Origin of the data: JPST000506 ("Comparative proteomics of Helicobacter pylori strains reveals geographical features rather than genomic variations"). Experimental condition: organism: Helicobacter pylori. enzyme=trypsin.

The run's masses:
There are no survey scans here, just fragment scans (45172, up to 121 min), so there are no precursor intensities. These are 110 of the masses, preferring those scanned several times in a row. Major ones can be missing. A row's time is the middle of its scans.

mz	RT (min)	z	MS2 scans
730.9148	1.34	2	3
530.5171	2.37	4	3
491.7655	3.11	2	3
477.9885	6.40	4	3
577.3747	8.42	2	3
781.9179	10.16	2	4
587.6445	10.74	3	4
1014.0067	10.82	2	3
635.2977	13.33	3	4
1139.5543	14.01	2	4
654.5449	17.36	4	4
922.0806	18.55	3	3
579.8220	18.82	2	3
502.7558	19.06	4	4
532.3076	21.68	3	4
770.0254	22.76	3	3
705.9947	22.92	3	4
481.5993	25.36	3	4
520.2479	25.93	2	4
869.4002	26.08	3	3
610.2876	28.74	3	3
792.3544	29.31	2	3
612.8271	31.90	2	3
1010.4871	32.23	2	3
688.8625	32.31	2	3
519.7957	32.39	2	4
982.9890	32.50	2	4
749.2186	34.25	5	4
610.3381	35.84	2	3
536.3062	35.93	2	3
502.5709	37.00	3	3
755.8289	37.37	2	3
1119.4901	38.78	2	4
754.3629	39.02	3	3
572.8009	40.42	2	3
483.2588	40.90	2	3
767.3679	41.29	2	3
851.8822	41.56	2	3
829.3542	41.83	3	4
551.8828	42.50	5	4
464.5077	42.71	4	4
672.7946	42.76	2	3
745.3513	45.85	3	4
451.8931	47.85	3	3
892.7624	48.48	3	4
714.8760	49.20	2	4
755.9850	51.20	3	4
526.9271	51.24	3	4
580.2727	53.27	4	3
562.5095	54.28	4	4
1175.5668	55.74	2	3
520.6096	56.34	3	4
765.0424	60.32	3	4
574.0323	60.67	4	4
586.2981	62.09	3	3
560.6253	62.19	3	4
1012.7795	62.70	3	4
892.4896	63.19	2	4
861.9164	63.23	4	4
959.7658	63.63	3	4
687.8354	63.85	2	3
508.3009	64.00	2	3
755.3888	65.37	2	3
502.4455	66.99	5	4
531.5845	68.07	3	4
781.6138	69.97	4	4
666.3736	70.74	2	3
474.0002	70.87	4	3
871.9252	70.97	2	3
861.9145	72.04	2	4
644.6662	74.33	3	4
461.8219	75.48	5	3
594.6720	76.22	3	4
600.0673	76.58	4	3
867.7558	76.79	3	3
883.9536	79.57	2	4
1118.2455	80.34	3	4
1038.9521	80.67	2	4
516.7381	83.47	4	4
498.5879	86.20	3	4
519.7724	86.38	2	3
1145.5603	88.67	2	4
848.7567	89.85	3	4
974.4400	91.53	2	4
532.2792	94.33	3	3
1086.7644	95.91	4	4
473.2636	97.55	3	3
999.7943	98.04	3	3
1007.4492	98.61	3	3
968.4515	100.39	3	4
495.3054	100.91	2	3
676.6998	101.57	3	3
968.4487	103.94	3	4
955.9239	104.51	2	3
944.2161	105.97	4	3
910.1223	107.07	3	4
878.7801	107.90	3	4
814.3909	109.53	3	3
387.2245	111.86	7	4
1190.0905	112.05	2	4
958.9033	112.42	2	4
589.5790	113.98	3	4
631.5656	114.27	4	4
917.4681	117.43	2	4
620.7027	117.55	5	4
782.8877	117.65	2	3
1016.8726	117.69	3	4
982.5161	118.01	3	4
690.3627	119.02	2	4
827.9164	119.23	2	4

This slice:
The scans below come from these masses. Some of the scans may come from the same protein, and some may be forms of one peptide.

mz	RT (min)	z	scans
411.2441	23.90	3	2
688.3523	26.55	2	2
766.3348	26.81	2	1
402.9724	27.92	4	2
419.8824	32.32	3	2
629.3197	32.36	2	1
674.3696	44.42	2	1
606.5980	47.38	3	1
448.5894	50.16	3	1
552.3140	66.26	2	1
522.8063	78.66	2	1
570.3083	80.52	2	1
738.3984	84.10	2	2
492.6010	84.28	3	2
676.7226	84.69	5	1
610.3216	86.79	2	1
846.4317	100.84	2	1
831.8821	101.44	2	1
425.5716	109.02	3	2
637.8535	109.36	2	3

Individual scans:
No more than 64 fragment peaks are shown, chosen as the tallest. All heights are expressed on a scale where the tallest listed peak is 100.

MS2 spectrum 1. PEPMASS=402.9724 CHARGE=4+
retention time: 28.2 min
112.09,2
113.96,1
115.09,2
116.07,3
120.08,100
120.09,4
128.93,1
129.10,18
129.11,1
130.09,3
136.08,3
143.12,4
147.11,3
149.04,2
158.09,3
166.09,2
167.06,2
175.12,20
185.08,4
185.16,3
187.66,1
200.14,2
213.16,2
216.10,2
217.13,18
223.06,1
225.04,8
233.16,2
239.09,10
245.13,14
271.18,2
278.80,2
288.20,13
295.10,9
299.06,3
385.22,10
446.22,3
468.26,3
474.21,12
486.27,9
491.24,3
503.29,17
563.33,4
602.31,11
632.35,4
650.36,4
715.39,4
Rank 1: MRGEKPFIFTNIR, very high
Explained peaks: 112.09 R-NH3 immonium; 120.08 F immonium; 158.09 y1-NH3; 175.12 y1; 216.10 internal TN; 217.13 internal PF-CO; 245.13 internal PF; 271.18 y2-NH3; 288.20 y2; 385.22 y3-NH3; 446.22 a4; 474.21 b4; 486.27 y4-NH3; 503.29 y4; 602.31 b5; 632.35 y5-H2O; 650.36 y5

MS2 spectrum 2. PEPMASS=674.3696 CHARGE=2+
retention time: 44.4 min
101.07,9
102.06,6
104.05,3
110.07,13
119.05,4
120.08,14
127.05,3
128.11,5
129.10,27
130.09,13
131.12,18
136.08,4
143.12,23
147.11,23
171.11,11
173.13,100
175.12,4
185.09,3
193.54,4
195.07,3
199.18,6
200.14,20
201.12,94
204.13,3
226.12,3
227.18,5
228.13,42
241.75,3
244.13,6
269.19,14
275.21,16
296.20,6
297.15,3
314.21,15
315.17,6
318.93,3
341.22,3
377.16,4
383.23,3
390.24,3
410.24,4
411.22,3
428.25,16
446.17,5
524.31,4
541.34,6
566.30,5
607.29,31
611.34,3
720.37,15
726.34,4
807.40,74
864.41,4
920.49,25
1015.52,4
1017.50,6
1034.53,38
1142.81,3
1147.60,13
Rank 1: SLLNISIGC[+57.0215]DKK, very high
Explained peaks: 129.10 y1-H2O; 130.09 y1-NH3; 143.12 internal IG-CO; 147.11 y1; 171.11 internal IG; 173.13 a2; 199.18 internal LL-CO; 200.14 internal LN-CO; 201.12 b2; 227.18 internal LL; 228.13 internal LN; 244.13 internal DK; 275.21 y2; 296.20 b3-H2O; 297.15 internal NIS-H2O; 314.21 b3; 315.17 internal NIS; 341.22 internal LLN; 390.24 y3; 410.24 b4-H2O; 411.22 b4-NH3; 428.25 b4; 446.17 internal IGC[+57.0215]D; 524.31 b5-NH3; 541.34 b5; 607.29 y5; 611.34 b6-NH3; 720.37 y6; 807.40 y7; 920.49 y8; 1017.50 y9-NH3; 1034.53 y9

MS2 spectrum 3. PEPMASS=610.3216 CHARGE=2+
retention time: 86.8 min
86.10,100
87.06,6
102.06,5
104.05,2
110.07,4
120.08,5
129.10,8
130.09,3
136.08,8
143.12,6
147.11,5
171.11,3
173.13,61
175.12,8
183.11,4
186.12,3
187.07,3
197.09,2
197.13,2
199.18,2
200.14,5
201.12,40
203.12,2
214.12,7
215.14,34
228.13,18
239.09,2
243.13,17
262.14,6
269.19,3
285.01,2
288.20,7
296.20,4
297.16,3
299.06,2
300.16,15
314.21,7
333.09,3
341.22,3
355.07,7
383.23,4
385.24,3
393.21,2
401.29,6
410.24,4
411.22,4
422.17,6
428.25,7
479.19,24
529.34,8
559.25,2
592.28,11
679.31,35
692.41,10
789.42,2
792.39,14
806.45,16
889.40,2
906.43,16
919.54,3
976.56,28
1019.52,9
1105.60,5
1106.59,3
Against scan 2, this peptide measures about 128.10 Da lighter. Shared peaks include that scan's b2, b3, b4 and y1. Moved by the same mass: that scan's y3 to 262.14 (y2 here), y5 to 479.19 (y4 here), y6 to 592.28 (y5 here), y7 to 679.31 (y6 here), y8 to 792.39 (y7 here).
Rank 1: SLLNISIGC[+57.0215]DK, very high
Explained peaks: 86.10 L/I immonium; 87.06 N immonium; 129.10 y1-H2O; 130.09 y1-NH3; 143.12 internal IG-CO; 147.11 y1; 171.11 internal IG; 173.13 a2; 183.11 b2-H2O; 200.14 internal LN-CO; 201.12 b2; 228.13 internal LN; 262.14 y2; 296.20 b3-H2O; 314.21 b3; 333.09 internal GC[+57.0215]D; 341.22 internal LLN; 410.24 b4-H2O; 411.22 b4-NH3; 422.17 y3; 428.25 b4; 479.19 y4; 592.28 y5; 679.31 y6; 792.39 y7; 889.40 y8-NH3; 906.43 y8; 1019.52 y9
Another precursor seems to contribute: LEGLNYQILR, charge 2, m/z 609.85; its peaks: 175.12 y1; 243.13 b2; 288.20 y2; 300.16 b3; 401.29 y3; 529.34 y4; 692.41 y5; 806.45 y6; 919.54 y7; 976.56 y8; 1105.60 y9

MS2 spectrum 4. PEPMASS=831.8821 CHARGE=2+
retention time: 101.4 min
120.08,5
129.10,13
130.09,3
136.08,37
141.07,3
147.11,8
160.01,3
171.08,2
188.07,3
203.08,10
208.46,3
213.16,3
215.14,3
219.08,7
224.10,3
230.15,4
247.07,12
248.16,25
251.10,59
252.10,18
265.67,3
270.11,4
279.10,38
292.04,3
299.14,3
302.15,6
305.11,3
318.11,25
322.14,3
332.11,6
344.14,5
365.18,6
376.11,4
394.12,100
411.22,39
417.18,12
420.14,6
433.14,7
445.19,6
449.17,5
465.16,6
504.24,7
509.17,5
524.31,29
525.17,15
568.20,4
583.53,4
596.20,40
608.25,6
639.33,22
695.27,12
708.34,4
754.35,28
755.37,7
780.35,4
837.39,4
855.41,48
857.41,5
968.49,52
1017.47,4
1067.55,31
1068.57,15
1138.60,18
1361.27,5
Rank 1: DYDMAVITN[+0.9840]DIYTK, very high
Explained peaks: 129.10 y1-H2O; 130.09 y1-NH3; 136.08 Y immonium; 147.11 y1; 203.08 internal MA; 215.14 internal IT; 219.08 internal DM-CO; 230.15 y2-H2O; 247.07 internal DM; 248.16 y2; 251.10 a2; 279.10 b2; 302.15 internal MAV; 318.11 internal DMA; 332.11 internal TN[+0.9840]D; 344.14 internal N[+0.9840]DI; 376.11 b3-H2O; 394.12 b3; 411.22 y3; 417.18 internal DMAV; 445.19 internal ITN[+0.9840]D; 524.31 y4; 525.17 b4; 596.20 b5; 639.33 y5; 695.27 b6; 754.35 y6; 855.41 y7; 968.49 y8; 1067.55 y9; 1138.60 y10

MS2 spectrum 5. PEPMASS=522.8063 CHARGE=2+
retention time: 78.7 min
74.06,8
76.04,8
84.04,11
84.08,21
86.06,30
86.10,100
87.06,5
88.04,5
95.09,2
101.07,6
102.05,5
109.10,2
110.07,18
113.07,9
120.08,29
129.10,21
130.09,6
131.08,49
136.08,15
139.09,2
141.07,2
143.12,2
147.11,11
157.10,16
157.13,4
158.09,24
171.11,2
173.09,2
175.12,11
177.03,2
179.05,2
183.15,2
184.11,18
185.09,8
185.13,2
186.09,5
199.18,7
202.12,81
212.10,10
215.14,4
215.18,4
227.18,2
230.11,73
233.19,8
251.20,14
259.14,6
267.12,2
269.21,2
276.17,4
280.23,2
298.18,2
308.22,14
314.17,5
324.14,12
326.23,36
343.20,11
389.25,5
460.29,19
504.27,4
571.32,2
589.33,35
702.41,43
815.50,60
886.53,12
Rank 1: [+57.0215]-TALIEALTR, moderate
Explained peaks: 74.06 T immonium; 84.04 E-H2O immonium; 86.10 L/I immonium; 102.05 E immonium; 131.08 a1; 157.13 internal AL-CO; 158.09 y1-NH3; 175.12 y1; 185.13 internal AL; 199.18 internal LI-CO; 202.12 a2; 212.10 b2-H2O; 215.14 internal LT; 227.18 internal LI; 230.11 b2; 259.14 y2-NH3; 276.17 y2; 314.17 internal IEA; 343.20 b3; 389.25 y3; 460.29 y4; 571.32 y5-H2O; 589.33 y5; 702.41 y6; 815.50 y7; 886.53 y8

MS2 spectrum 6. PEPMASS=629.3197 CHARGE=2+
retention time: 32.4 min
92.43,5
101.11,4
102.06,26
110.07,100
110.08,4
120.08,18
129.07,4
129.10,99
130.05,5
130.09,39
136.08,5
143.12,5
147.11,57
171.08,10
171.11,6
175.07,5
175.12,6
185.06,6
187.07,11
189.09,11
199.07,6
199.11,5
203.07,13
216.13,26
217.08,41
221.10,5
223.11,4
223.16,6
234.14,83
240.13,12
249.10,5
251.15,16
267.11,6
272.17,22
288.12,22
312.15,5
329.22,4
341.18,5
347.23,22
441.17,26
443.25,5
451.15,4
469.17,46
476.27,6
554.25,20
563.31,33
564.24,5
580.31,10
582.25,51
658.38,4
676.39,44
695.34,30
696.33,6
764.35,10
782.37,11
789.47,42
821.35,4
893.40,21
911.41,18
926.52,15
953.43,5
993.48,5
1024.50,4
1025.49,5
Rank 1: DSEHLLSELSK, very high
Explained peaks: 101.11 K immonium; 102.06 E immonium; 110.07 H immonium; 129.10 y1-H2O; 130.09 y1-NH3; 147.11 y1; 175.07 a2; 185.06 b2-H2O; 189.09 internal SE-CO; 199.07 internal SE-H2O; 203.07 b2; 216.13 y2-H2O; 217.08 internal SE; 223.16 internal HL-CO; 234.14 y2; 249.10 internal EH-H2O; 251.15 internal HL; 267.11 internal EH; 329.22 y3-H2O; 347.23 y3; 441.17 a4; 443.25 internal LLSE; 451.15 b4-H2O; 469.17 b4; 476.27 y4; 554.25 a5; 563.31 y5; 564.24 b5-H2O; 582.25 b5; 658.38 y6-H2O; 676.39 y6; 695.34 b6; 764.35 b7-H2O; 782.37 b7; 789.47 y7; 893.40 b8-H2O; 911.41 b8; 926.52 y8; 1024.50 b9; 1025.49 b9 M+1

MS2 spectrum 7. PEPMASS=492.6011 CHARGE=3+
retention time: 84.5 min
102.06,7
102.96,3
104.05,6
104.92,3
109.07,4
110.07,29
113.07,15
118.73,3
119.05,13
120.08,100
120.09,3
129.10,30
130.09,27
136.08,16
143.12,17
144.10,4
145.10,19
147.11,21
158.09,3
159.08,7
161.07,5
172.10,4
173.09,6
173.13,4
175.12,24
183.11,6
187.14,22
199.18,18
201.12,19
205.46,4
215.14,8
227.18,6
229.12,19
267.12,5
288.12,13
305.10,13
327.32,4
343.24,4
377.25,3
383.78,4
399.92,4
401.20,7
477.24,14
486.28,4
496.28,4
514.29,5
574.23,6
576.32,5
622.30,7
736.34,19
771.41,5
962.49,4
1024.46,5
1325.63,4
Rank 1: TADLILINTC[+57.0215]SVR, very high
Explained peaks: 145.10 a2; 158.09 y1-NH3; 173.09 b2; 175.12 y1; 288.12 b3; 401.20 b4; 496.28 b5-H2O; 514.29 b5; 622.30 y5; 736.34 y6; 962.49 y8

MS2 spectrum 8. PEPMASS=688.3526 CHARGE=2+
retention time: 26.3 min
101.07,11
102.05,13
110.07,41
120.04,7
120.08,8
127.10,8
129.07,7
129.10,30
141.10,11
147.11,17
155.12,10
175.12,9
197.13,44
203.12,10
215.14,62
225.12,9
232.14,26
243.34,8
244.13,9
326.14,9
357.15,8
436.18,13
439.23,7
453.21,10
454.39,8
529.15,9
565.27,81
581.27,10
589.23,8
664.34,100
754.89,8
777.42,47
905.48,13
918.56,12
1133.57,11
Rank 1: EINNQIVGFEGR, very high
Explained peaks: 101.07 Q immonium; 102.05 a1; 120.08 F immonium; 175.12 y1; 215.14 a2; 225.12 b2-H2O; 232.14 y2; 357.15 internal NNQ; 453.21 b4-H2O; 565.27 y5; 581.27 b5-H2O; 664.34 y6; 777.42 y7; 905.48 y8; 1133.57 y10

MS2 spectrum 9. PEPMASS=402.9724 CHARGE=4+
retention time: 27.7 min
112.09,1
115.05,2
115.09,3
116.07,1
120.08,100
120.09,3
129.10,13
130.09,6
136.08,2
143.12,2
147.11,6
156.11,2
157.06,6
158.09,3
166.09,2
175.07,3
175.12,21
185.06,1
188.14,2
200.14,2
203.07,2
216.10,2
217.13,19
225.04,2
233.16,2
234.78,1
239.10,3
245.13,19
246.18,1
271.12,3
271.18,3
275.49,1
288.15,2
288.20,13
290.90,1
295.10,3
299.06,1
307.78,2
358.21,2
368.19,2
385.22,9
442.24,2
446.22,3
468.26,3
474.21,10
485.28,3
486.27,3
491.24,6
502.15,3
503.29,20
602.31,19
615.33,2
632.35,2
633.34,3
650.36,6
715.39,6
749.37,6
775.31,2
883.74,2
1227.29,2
The same precursor as scan 1. The peaks in common include scan 1's b4, b5, y1, y2, y4 and y5.
Rank 1: MRGEKPFIFTNIR, very high
Explained peaks: 112.09 R-NH3 immonium; 120.08 F immonium; 158.09 y1-NH3; 175.12 y1; 216.10 internal TN; 217.13 internal PF-CO; 245.13 internal PF; 271.12 b2-NH3; 271.18 y2-NH3; 288.15 b2; 288.20 y2; 358.21 internal PFI; 385.22 y3-NH3; 446.22 a4; 474.21 b4; 485.28 y4-H2O; 486.27 y4-NH3; 503.29 y4; 602.31 b5; 632.35 y5-H2O; 633.34 y5-NH3; 650.36 y5

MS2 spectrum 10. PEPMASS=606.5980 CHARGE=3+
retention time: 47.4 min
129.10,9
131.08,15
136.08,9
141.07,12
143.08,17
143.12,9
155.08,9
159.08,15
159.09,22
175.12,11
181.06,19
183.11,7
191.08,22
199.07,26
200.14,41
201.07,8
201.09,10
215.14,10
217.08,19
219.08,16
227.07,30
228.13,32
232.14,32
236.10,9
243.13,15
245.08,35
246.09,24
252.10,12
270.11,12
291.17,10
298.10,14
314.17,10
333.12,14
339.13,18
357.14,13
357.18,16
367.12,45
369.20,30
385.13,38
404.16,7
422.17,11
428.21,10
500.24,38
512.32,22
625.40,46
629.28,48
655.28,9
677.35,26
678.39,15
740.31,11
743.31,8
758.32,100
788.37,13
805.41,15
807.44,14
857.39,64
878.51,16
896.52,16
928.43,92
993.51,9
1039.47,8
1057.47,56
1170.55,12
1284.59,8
Rank 1: EDASMNLEAVEEMHGR, very high
Explained peaks: 131.08 internal AS-CO; 141.07 internal AS-H2O; 159.08 internal AS; 175.12 y1; 191.08 internal SM-CO; 200.14 internal NL-CO; 201.07 internal SM-H2O; 201.09 internal EA; 215.14 internal LE-CO; 217.08 a2; 219.08 internal SM; 227.07 b2-H2O; 228.13 internal NL; 232.14 y2; 243.13 internal LE; 245.08 b2; 246.09 internal MN; 298.10 b3-H2O; 314.17 internal LEA; 333.12 internal SMN; 357.18 internal NLE; 369.20 y3; 385.13 b4-H2O; 404.16 internal ASMN; 428.21 internal NLEA; 500.24 y4; 629.28 y5; 740.31 y6-H2O; 743.31 b7-H2O; 758.32 y6; 857.39 y7; 928.43 y8; 1039.47 y9-H2O; 1057.47 y9; 1170.55 y10; 1284.59 y11

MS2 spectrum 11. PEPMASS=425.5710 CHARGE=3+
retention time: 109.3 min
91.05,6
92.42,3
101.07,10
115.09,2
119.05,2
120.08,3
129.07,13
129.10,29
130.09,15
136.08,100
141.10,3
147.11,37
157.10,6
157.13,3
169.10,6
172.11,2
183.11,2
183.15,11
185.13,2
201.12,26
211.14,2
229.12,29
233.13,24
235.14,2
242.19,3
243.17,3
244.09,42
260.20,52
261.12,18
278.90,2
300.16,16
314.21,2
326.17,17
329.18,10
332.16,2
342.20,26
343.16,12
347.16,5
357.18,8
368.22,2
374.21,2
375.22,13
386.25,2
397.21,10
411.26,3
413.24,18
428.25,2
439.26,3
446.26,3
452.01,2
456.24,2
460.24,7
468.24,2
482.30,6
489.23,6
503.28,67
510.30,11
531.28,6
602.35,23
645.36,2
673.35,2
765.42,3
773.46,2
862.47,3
Rank 1: IDLAPYVGADLK, very high
Explained peaks: 101.07 internal GA-CO; 129.07 internal GA; 129.10 y1-H2O; 130.09 y1-NH3; 136.08 Y immonium; 141.10 internal AP-CO; 147.11 y1; 157.10 internal VG; 157.13 internal LA-CO; 169.10 internal AP; 185.13 internal LA; 201.12 a2; 229.12 b2; 233.13 internal PY-CO; 242.19 y2-H2O; 243.17 y2-NH3; 244.09 internal GAD; 260.20 y2; 261.12 internal PY; 300.16 internal DLA; 314.21 a3; 332.16 internal APY; 342.20 b3; 343.16 internal VGAD; 357.18 internal GADL; 374.21 y7-H2O^2+; 375.22 y3; 397.21 internal DLAP; 413.24 b4; 428.25 y4-H2O; 446.26 y4; 482.30 a5; 503.28 y5; 510.30 b5; 602.35 y6; 645.36 a6; 673.35 b6; 765.42 y7; 862.47 y8

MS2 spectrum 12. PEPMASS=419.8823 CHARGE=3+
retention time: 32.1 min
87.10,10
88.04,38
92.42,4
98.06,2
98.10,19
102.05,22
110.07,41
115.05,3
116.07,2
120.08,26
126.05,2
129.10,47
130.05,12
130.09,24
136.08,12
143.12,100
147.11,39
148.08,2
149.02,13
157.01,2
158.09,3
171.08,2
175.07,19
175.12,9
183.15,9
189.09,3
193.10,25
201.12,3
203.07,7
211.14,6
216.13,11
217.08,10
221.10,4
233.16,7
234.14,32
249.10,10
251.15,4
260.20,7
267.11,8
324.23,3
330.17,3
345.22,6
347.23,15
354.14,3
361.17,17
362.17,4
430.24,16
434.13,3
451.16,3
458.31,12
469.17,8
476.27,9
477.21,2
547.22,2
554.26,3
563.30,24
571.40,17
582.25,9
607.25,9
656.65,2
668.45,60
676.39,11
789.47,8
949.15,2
The same neutral mass as scan 6, in a different charge state and at about the same time. The peaks in common include that scan's b5, y1, y2, y3, y4, y5, y6 and y7.
Rank 1: DSEHLLSELSK, very high
Explained peaks: 88.04 a1; 102.05 E immonium; 110.07 H immonium; 129.10 y1-H2O; 130.09 y1-NH3; 147.11 y1; 175.07 a2; 203.07 b2; 216.13 y2-H2O; 234.14 y2; 330.17 internal LSE; 347.23 y3; 354.14 internal SEH; 451.16 b4-H2O; 469.17 b4; 476.27 y4; 554.26 a5; 563.30 y5; 582.25 b5; 676.39 y6; 789.47 y7

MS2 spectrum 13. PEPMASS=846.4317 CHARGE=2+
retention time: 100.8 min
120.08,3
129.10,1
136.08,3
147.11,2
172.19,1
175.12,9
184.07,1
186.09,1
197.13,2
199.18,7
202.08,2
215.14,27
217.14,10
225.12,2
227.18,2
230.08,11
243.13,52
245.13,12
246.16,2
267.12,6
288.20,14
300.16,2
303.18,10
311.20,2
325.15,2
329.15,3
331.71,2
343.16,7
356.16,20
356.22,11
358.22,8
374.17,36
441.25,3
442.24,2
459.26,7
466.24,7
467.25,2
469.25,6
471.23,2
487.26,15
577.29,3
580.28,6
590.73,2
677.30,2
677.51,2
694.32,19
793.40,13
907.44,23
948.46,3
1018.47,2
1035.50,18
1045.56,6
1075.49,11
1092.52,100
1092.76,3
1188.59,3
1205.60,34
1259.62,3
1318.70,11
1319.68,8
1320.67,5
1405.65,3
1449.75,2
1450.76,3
Rank 1: ELMLLGQNVNNYGAR, very high
Explained peaks: 136.08 Y immonium; 175.12 y1; 186.09 internal GQ; 199.18 internal LL-CO; 215.14 a2; 217.14 internal LM-CO; 225.12 b2-H2O; 227.18 internal LL; 243.13 b2; 245.13 internal LM; 246.16 y2; 303.18 y3; 356.16 b3-H2O; 358.22 internal LML; 374.17 b3; 459.26 a4; 466.24 y4; 469.25 b4-H2O; 487.26 b4; 580.28 y5; 677.30 y6-NH3; 694.32 y6; 793.40 y7; 907.44 y8; 1018.47 y9-NH3; 1035.50 y9; 1075.49 y10-NH3; 1092.52 y10; 1205.60 y11; 1318.70 y12

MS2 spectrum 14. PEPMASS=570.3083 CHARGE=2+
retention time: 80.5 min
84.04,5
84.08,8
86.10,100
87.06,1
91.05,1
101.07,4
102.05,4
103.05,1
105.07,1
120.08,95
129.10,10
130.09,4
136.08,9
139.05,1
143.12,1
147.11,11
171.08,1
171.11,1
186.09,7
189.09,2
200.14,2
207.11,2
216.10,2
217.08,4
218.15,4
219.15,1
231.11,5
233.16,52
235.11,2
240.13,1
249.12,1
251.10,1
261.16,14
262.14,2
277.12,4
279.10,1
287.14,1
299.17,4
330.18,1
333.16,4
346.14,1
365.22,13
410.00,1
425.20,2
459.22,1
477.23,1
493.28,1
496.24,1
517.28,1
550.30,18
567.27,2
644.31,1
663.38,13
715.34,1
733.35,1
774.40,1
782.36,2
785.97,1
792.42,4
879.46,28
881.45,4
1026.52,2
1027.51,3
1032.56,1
Rank 1: LFSEIGQFAK, very high
Explained peaks: 84.04 E-H2O immonium; 84.08 K-NH3 immonium; 86.10 L/I immonium; 101.07 Q immonium; 102.05 E immonium; 120.08 F immonium; 129.10 y1-H2O; 130.09 y1-NH3; 143.12 internal IG-CO; 147.11 y1; 171.11 internal IG; 186.09 internal GQ; 189.09 internal SE-CO; 200.14 y2-H2O; 207.11 internal FS-CO; 217.08 internal SE; 218.15 y2; 219.15 y2 M+1; 233.16 a2; 235.11 internal FS; 261.16 b2; 299.17 internal IGQ; 333.16 internal GQF; 365.22 y3; 459.22 b4-H2O; 477.23 b4; 493.28 y4; 550.30 y5; 663.38 y6; 792.42 y7; 879.46 y8; 1026.52 y9
Another precursor seems to contribute: YDANITFVSQAAYDK, charge 3, m/z 569.27; its peaks: 262.14 y2; 279.10 b2; 425.20 y3; 496.24 y4; 567.27 y5; 782.36 y7

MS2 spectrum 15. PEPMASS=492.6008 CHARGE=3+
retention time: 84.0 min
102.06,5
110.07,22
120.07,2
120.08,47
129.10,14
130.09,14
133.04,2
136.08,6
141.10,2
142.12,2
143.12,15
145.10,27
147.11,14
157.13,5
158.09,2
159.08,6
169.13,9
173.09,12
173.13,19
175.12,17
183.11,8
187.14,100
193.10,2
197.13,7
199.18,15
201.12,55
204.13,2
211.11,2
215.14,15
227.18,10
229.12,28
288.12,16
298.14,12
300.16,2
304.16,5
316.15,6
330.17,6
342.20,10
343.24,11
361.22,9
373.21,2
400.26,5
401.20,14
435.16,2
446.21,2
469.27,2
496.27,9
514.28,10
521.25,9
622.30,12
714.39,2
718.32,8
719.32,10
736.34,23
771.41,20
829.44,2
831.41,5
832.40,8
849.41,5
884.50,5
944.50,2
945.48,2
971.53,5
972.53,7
Same precursor as scan 7. Shared peaks include scan 7's b2, b3, b4, b5, y1, y5 and y6.
Rank 1: TADLILINTC[+57.0215]SVR, very high
Explained peaks: 133.04 C(cam) immonium; 145.10 a2; 158.09 y1-NH3; 173.09 b2; 175.12 y1; 288.12 b3; 300.16 internal ADL; 342.20 internal DLI; 361.22 y3; 401.20 b4; 496.27 b5-H2O; 514.28 b5; 521.25 y4; 622.30 y5; 718.32 y6-H2O; 719.32 y6-NH3; 736.34 y6; 831.41 y7-H2O; 832.40 y7-NH3; 849.41 y7; 944.50 y8-H2O; 945.48 y8-NH3

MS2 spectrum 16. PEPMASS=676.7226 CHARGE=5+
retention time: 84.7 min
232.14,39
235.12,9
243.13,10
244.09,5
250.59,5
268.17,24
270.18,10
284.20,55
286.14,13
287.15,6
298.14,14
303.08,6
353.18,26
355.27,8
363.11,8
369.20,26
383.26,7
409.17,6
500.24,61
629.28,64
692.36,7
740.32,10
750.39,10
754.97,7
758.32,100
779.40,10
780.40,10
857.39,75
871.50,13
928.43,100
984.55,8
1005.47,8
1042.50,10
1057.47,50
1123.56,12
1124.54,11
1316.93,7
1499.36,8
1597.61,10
Compared with scan 10, this peptide measures about 1561.80 Da heavier. The peaks in common include that scan's y2, y3, y4, y5, y6, y7, y8 and y9.
Rank 1: IIGVETGGC[+57.0215]PHTAIREDASMNLEAVEEMHGR, high
Explained peaks: 232.14 y2; 235.12 internal PH; 243.13 internal LE; 270.18 internal IGV; 284.20 b3; 286.14 internal GVE; 355.27 a4; 369.20 y3; 383.26 b4; 500.24 y4; 629.28 y5; 740.32 y6-H2O; 758.32 y6; 857.39 y7; 928.43 y8; 1057.47 y9

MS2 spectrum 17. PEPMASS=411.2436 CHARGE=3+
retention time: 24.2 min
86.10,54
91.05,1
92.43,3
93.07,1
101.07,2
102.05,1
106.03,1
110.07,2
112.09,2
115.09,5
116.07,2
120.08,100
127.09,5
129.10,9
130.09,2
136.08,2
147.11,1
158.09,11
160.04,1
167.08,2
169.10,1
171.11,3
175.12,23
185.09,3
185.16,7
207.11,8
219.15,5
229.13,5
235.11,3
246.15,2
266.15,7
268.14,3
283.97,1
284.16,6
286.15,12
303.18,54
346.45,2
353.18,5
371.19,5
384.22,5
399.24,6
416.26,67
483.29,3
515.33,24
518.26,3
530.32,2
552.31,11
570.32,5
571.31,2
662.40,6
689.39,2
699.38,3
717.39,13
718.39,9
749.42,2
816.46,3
Rank 1: KAPSVSFVLGAR, very high
Explained peaks: 86.10 L/I immonium; 112.09 R-NH3 immonium; 120.08 F immonium; 158.09 y1-NH3; 167.08 internal PS-H2O; 169.10 internal AP; 171.11 internal LG; 175.12 y1; 185.09 internal PS; 207.11 internal SF-CO; 229.13 y2-NH3; 235.11 internal SF; 246.15 y2; 266.15 internal PSV-H2O; 284.16 internal PSV; 286.15 y3-NH3; 303.18 y3; 371.19 internal PSVS; 384.22 b4; 399.24 y4-NH3; 416.26 y4; 483.29 b5; 515.33 y5; 518.26 internal PSVSF; 552.31 y11^2+; 570.32 b6; 662.40 y6; 689.39 a7; 699.38 b7-H2O; 717.39 b7; 816.46 b8

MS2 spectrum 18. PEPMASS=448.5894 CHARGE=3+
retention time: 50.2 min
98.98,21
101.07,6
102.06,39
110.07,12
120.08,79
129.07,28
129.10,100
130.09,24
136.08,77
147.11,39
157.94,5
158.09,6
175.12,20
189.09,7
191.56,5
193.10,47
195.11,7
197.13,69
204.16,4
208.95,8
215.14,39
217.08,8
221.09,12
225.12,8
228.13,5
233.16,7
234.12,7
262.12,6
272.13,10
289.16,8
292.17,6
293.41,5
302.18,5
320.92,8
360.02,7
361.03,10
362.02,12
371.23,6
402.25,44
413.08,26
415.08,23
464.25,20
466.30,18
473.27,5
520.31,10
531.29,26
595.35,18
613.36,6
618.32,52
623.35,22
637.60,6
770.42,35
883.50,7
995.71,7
Rank 1: EIKIEISELNR, very high
Explained peaks: 102.06 a1; 158.09 y1-NH3; 175.12 y1; 215.14 a2; 225.12 b2-H2O; 272.13 y2-NH3; 289.16 y2; 371.23 b3; 402.25 y3; 466.30 b4-H2O; 531.29 y4; 595.35 b5-H2O; 618.32 y5

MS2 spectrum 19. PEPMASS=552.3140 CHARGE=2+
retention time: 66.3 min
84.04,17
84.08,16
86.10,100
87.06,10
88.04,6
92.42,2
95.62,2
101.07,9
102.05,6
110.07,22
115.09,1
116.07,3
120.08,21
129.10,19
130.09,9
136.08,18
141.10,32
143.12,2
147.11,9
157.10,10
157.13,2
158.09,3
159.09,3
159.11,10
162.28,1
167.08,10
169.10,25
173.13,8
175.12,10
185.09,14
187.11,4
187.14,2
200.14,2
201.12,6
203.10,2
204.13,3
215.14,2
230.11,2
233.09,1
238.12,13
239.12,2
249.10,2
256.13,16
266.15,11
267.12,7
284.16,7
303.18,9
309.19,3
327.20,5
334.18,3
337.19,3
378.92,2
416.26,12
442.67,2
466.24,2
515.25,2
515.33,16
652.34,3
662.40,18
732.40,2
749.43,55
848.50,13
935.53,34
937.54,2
Relative to scan 17, the neutral mass is about 128.10 Da lighter. The peaks in common include that scan's y1, y3, y4, y5 and y6. Moved by the same mass: scan 17's b4 to 256.13 (b3 here).
Rank 1: APSVSFVLGAR, very high
Explained peaks: 86.10 L/I immonium; 120.08 F immonium; 141.10 a2; 157.10 internal PS-CO; 158.09 y1-NH3; 159.11 internal SV-CO; 167.08 internal PS-H2O; 169.10 b2; 175.12 y1; 185.09 internal PS; 187.11 internal SV; 238.12 b3-H2O; 256.13 b3; 266.15 internal PSV-H2O; 284.16 internal PSV; 303.18 y3; 334.18 internal VSF; 337.19 b4-H2O; 416.26 y4; 515.33 y5; 662.40 y6; 749.43 y7; 848.50 y8; 935.53 y9

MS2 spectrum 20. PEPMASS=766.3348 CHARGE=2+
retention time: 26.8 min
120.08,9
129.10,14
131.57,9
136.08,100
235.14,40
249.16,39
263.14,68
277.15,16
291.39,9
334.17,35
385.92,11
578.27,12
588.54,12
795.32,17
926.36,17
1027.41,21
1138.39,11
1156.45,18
Rank 1: VYIETMGC[+57.0215]AMNSR, high
Explained peaks: 136.08 Y immonium; 235.14 a2; 249.16 internal YI-CO; 263.14 b2; 277.15 internal YI; 578.27 y5; 795.32 y7; 926.36 y8; 1027.41 y9; 1156.45 y10

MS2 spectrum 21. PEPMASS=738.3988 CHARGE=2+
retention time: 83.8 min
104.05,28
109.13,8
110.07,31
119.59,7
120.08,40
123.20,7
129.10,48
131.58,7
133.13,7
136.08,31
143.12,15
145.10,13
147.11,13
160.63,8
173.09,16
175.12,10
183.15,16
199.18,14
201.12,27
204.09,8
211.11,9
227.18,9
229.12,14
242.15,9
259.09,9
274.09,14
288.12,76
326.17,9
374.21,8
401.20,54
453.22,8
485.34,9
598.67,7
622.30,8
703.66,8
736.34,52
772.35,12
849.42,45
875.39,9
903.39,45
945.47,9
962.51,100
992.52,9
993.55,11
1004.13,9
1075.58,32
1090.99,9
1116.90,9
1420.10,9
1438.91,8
Same neutral mass as scan 7, in a different charge state. Shared peaks include scan 7's b2, b3, b4, y1, y5, y6 and y8.
Rank 1: TADLILINTC[+57.0215]SVR, very high
Explained peaks: 145.10 a2; 173.09 b2; 175.12 y1; 199.18 internal LI-CO; 201.12 internal DL-CO; 227.18 internal LI; 229.12 internal DL; 288.12 b3; 401.20 b4; 622.30 y5; 736.34 y6; 849.42 y7; 962.51 y8

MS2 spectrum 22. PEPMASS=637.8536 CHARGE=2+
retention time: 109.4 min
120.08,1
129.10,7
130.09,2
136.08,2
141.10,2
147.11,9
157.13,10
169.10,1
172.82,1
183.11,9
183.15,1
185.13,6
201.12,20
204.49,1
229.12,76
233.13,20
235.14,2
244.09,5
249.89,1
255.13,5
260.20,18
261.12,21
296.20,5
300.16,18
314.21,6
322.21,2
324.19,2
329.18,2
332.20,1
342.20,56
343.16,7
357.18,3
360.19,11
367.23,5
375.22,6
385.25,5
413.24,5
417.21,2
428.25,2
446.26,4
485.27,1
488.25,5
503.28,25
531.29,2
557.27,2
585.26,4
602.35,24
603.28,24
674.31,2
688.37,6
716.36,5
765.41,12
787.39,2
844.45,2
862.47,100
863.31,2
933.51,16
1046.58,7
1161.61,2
The same neutral mass as scan 11, in a different charge state and at about the same time. Recurring here: scan 11's y1, y2, y3, y4, y5, y6, y7 and y8.
Rank 1: IDLAPYVGADLK, very high
Explained peaks: 129.10 y1-H2O; 130.09 y1-NH3; 136.08 Y immonium; 141.10 internal AP-CO; 147.11 y1; 157.13 internal LA-CO; 169.10 internal AP; 185.13 internal LA; 201.12 a2; 229.12 b2; 233.13 internal PY-CO; 244.09 internal GAD; 260.20 y2; 261.12 internal PY; 300.16 internal DLA; 314.21 a3; 324.19 b3-H2O; 342.20 b3; 343.16 internal VGAD; 357.18 internal GADL; 360.19 internal PYV; 375.22 y3; 385.25 a4; 413.24 b4; 417.21 internal PYVG; 428.25 y4-H2O; 446.26 y4; 485.27 y5-H2O; 488.25 internal PYVGA; 503.28 y5; 602.35 y6; 603.28 internal PYVGAD; 765.41 y7; 844.45 y8-H2O; 862.47 y8; 933.51 y9; 1161.61 y11

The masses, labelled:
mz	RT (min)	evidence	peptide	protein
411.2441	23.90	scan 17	KAPSVSFVLGAR	miaB
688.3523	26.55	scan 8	EINNQIVGFEGR	a variant or close relative of miaB
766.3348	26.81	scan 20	VYIETMGC[+57.0215]AMNSR	miaB
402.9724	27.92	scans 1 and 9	MRGEKPFIFTNIR	ureG
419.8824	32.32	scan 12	DSEHLLSELSK	miaB
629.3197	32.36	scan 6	DSEHLLSELSK	miaB
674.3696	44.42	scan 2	SLLNISIGC[+57.0215]DKK	miaB
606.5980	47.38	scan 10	EDASMNLEAVEEMHGR	ureG
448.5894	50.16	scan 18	EIKIEISELNR	KRT2 of Homo sapiens (or a close relative), a contaminant
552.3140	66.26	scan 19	APSVSFVLGAR	miaB
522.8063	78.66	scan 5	[+57.0215]-TALIEALTR (uncertain)	ureG, if the peptide is right
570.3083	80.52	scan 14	LFSEIGQFAK	miaB
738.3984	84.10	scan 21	TADLILINTC[+57.0215]SVR	miaB
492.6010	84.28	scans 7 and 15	TADLILINTC[+57.0215]SVR	miaB
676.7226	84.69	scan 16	IIGVETGGC[+57.0215]PHTAIREDASMNLEAVEEMHGR	ureG
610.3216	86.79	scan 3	SLLNISIGC[+57.0215]DK	miaB
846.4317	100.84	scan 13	ELMLLGQNVNNYGAR	miaB
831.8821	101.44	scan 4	DYDMAVITN[+0.9840]DIYTK	ureG
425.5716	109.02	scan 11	IDLAPYVGADLK	ureG
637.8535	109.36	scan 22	IDLAPYVGADLK	ureG

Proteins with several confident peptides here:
- Scans 1, 4, 9, 10, 11, 16 and 22: 5 peptides of Urease accessory protein UreG (ureG, Q09066). These scans cover residues 28-41, 58-88, 147-158 and 167-179 of its 199 residues. Scan 5 may belong here too.
- Scans 2, 3, 6, 7, 8, 12, 13, 14, 15, 17, 19, 20 and 21: 10 peptides of tRNA-2-methylthio-N(6)-dimethylallyladenosine synthase (miaB, P56131) or of its close relatives.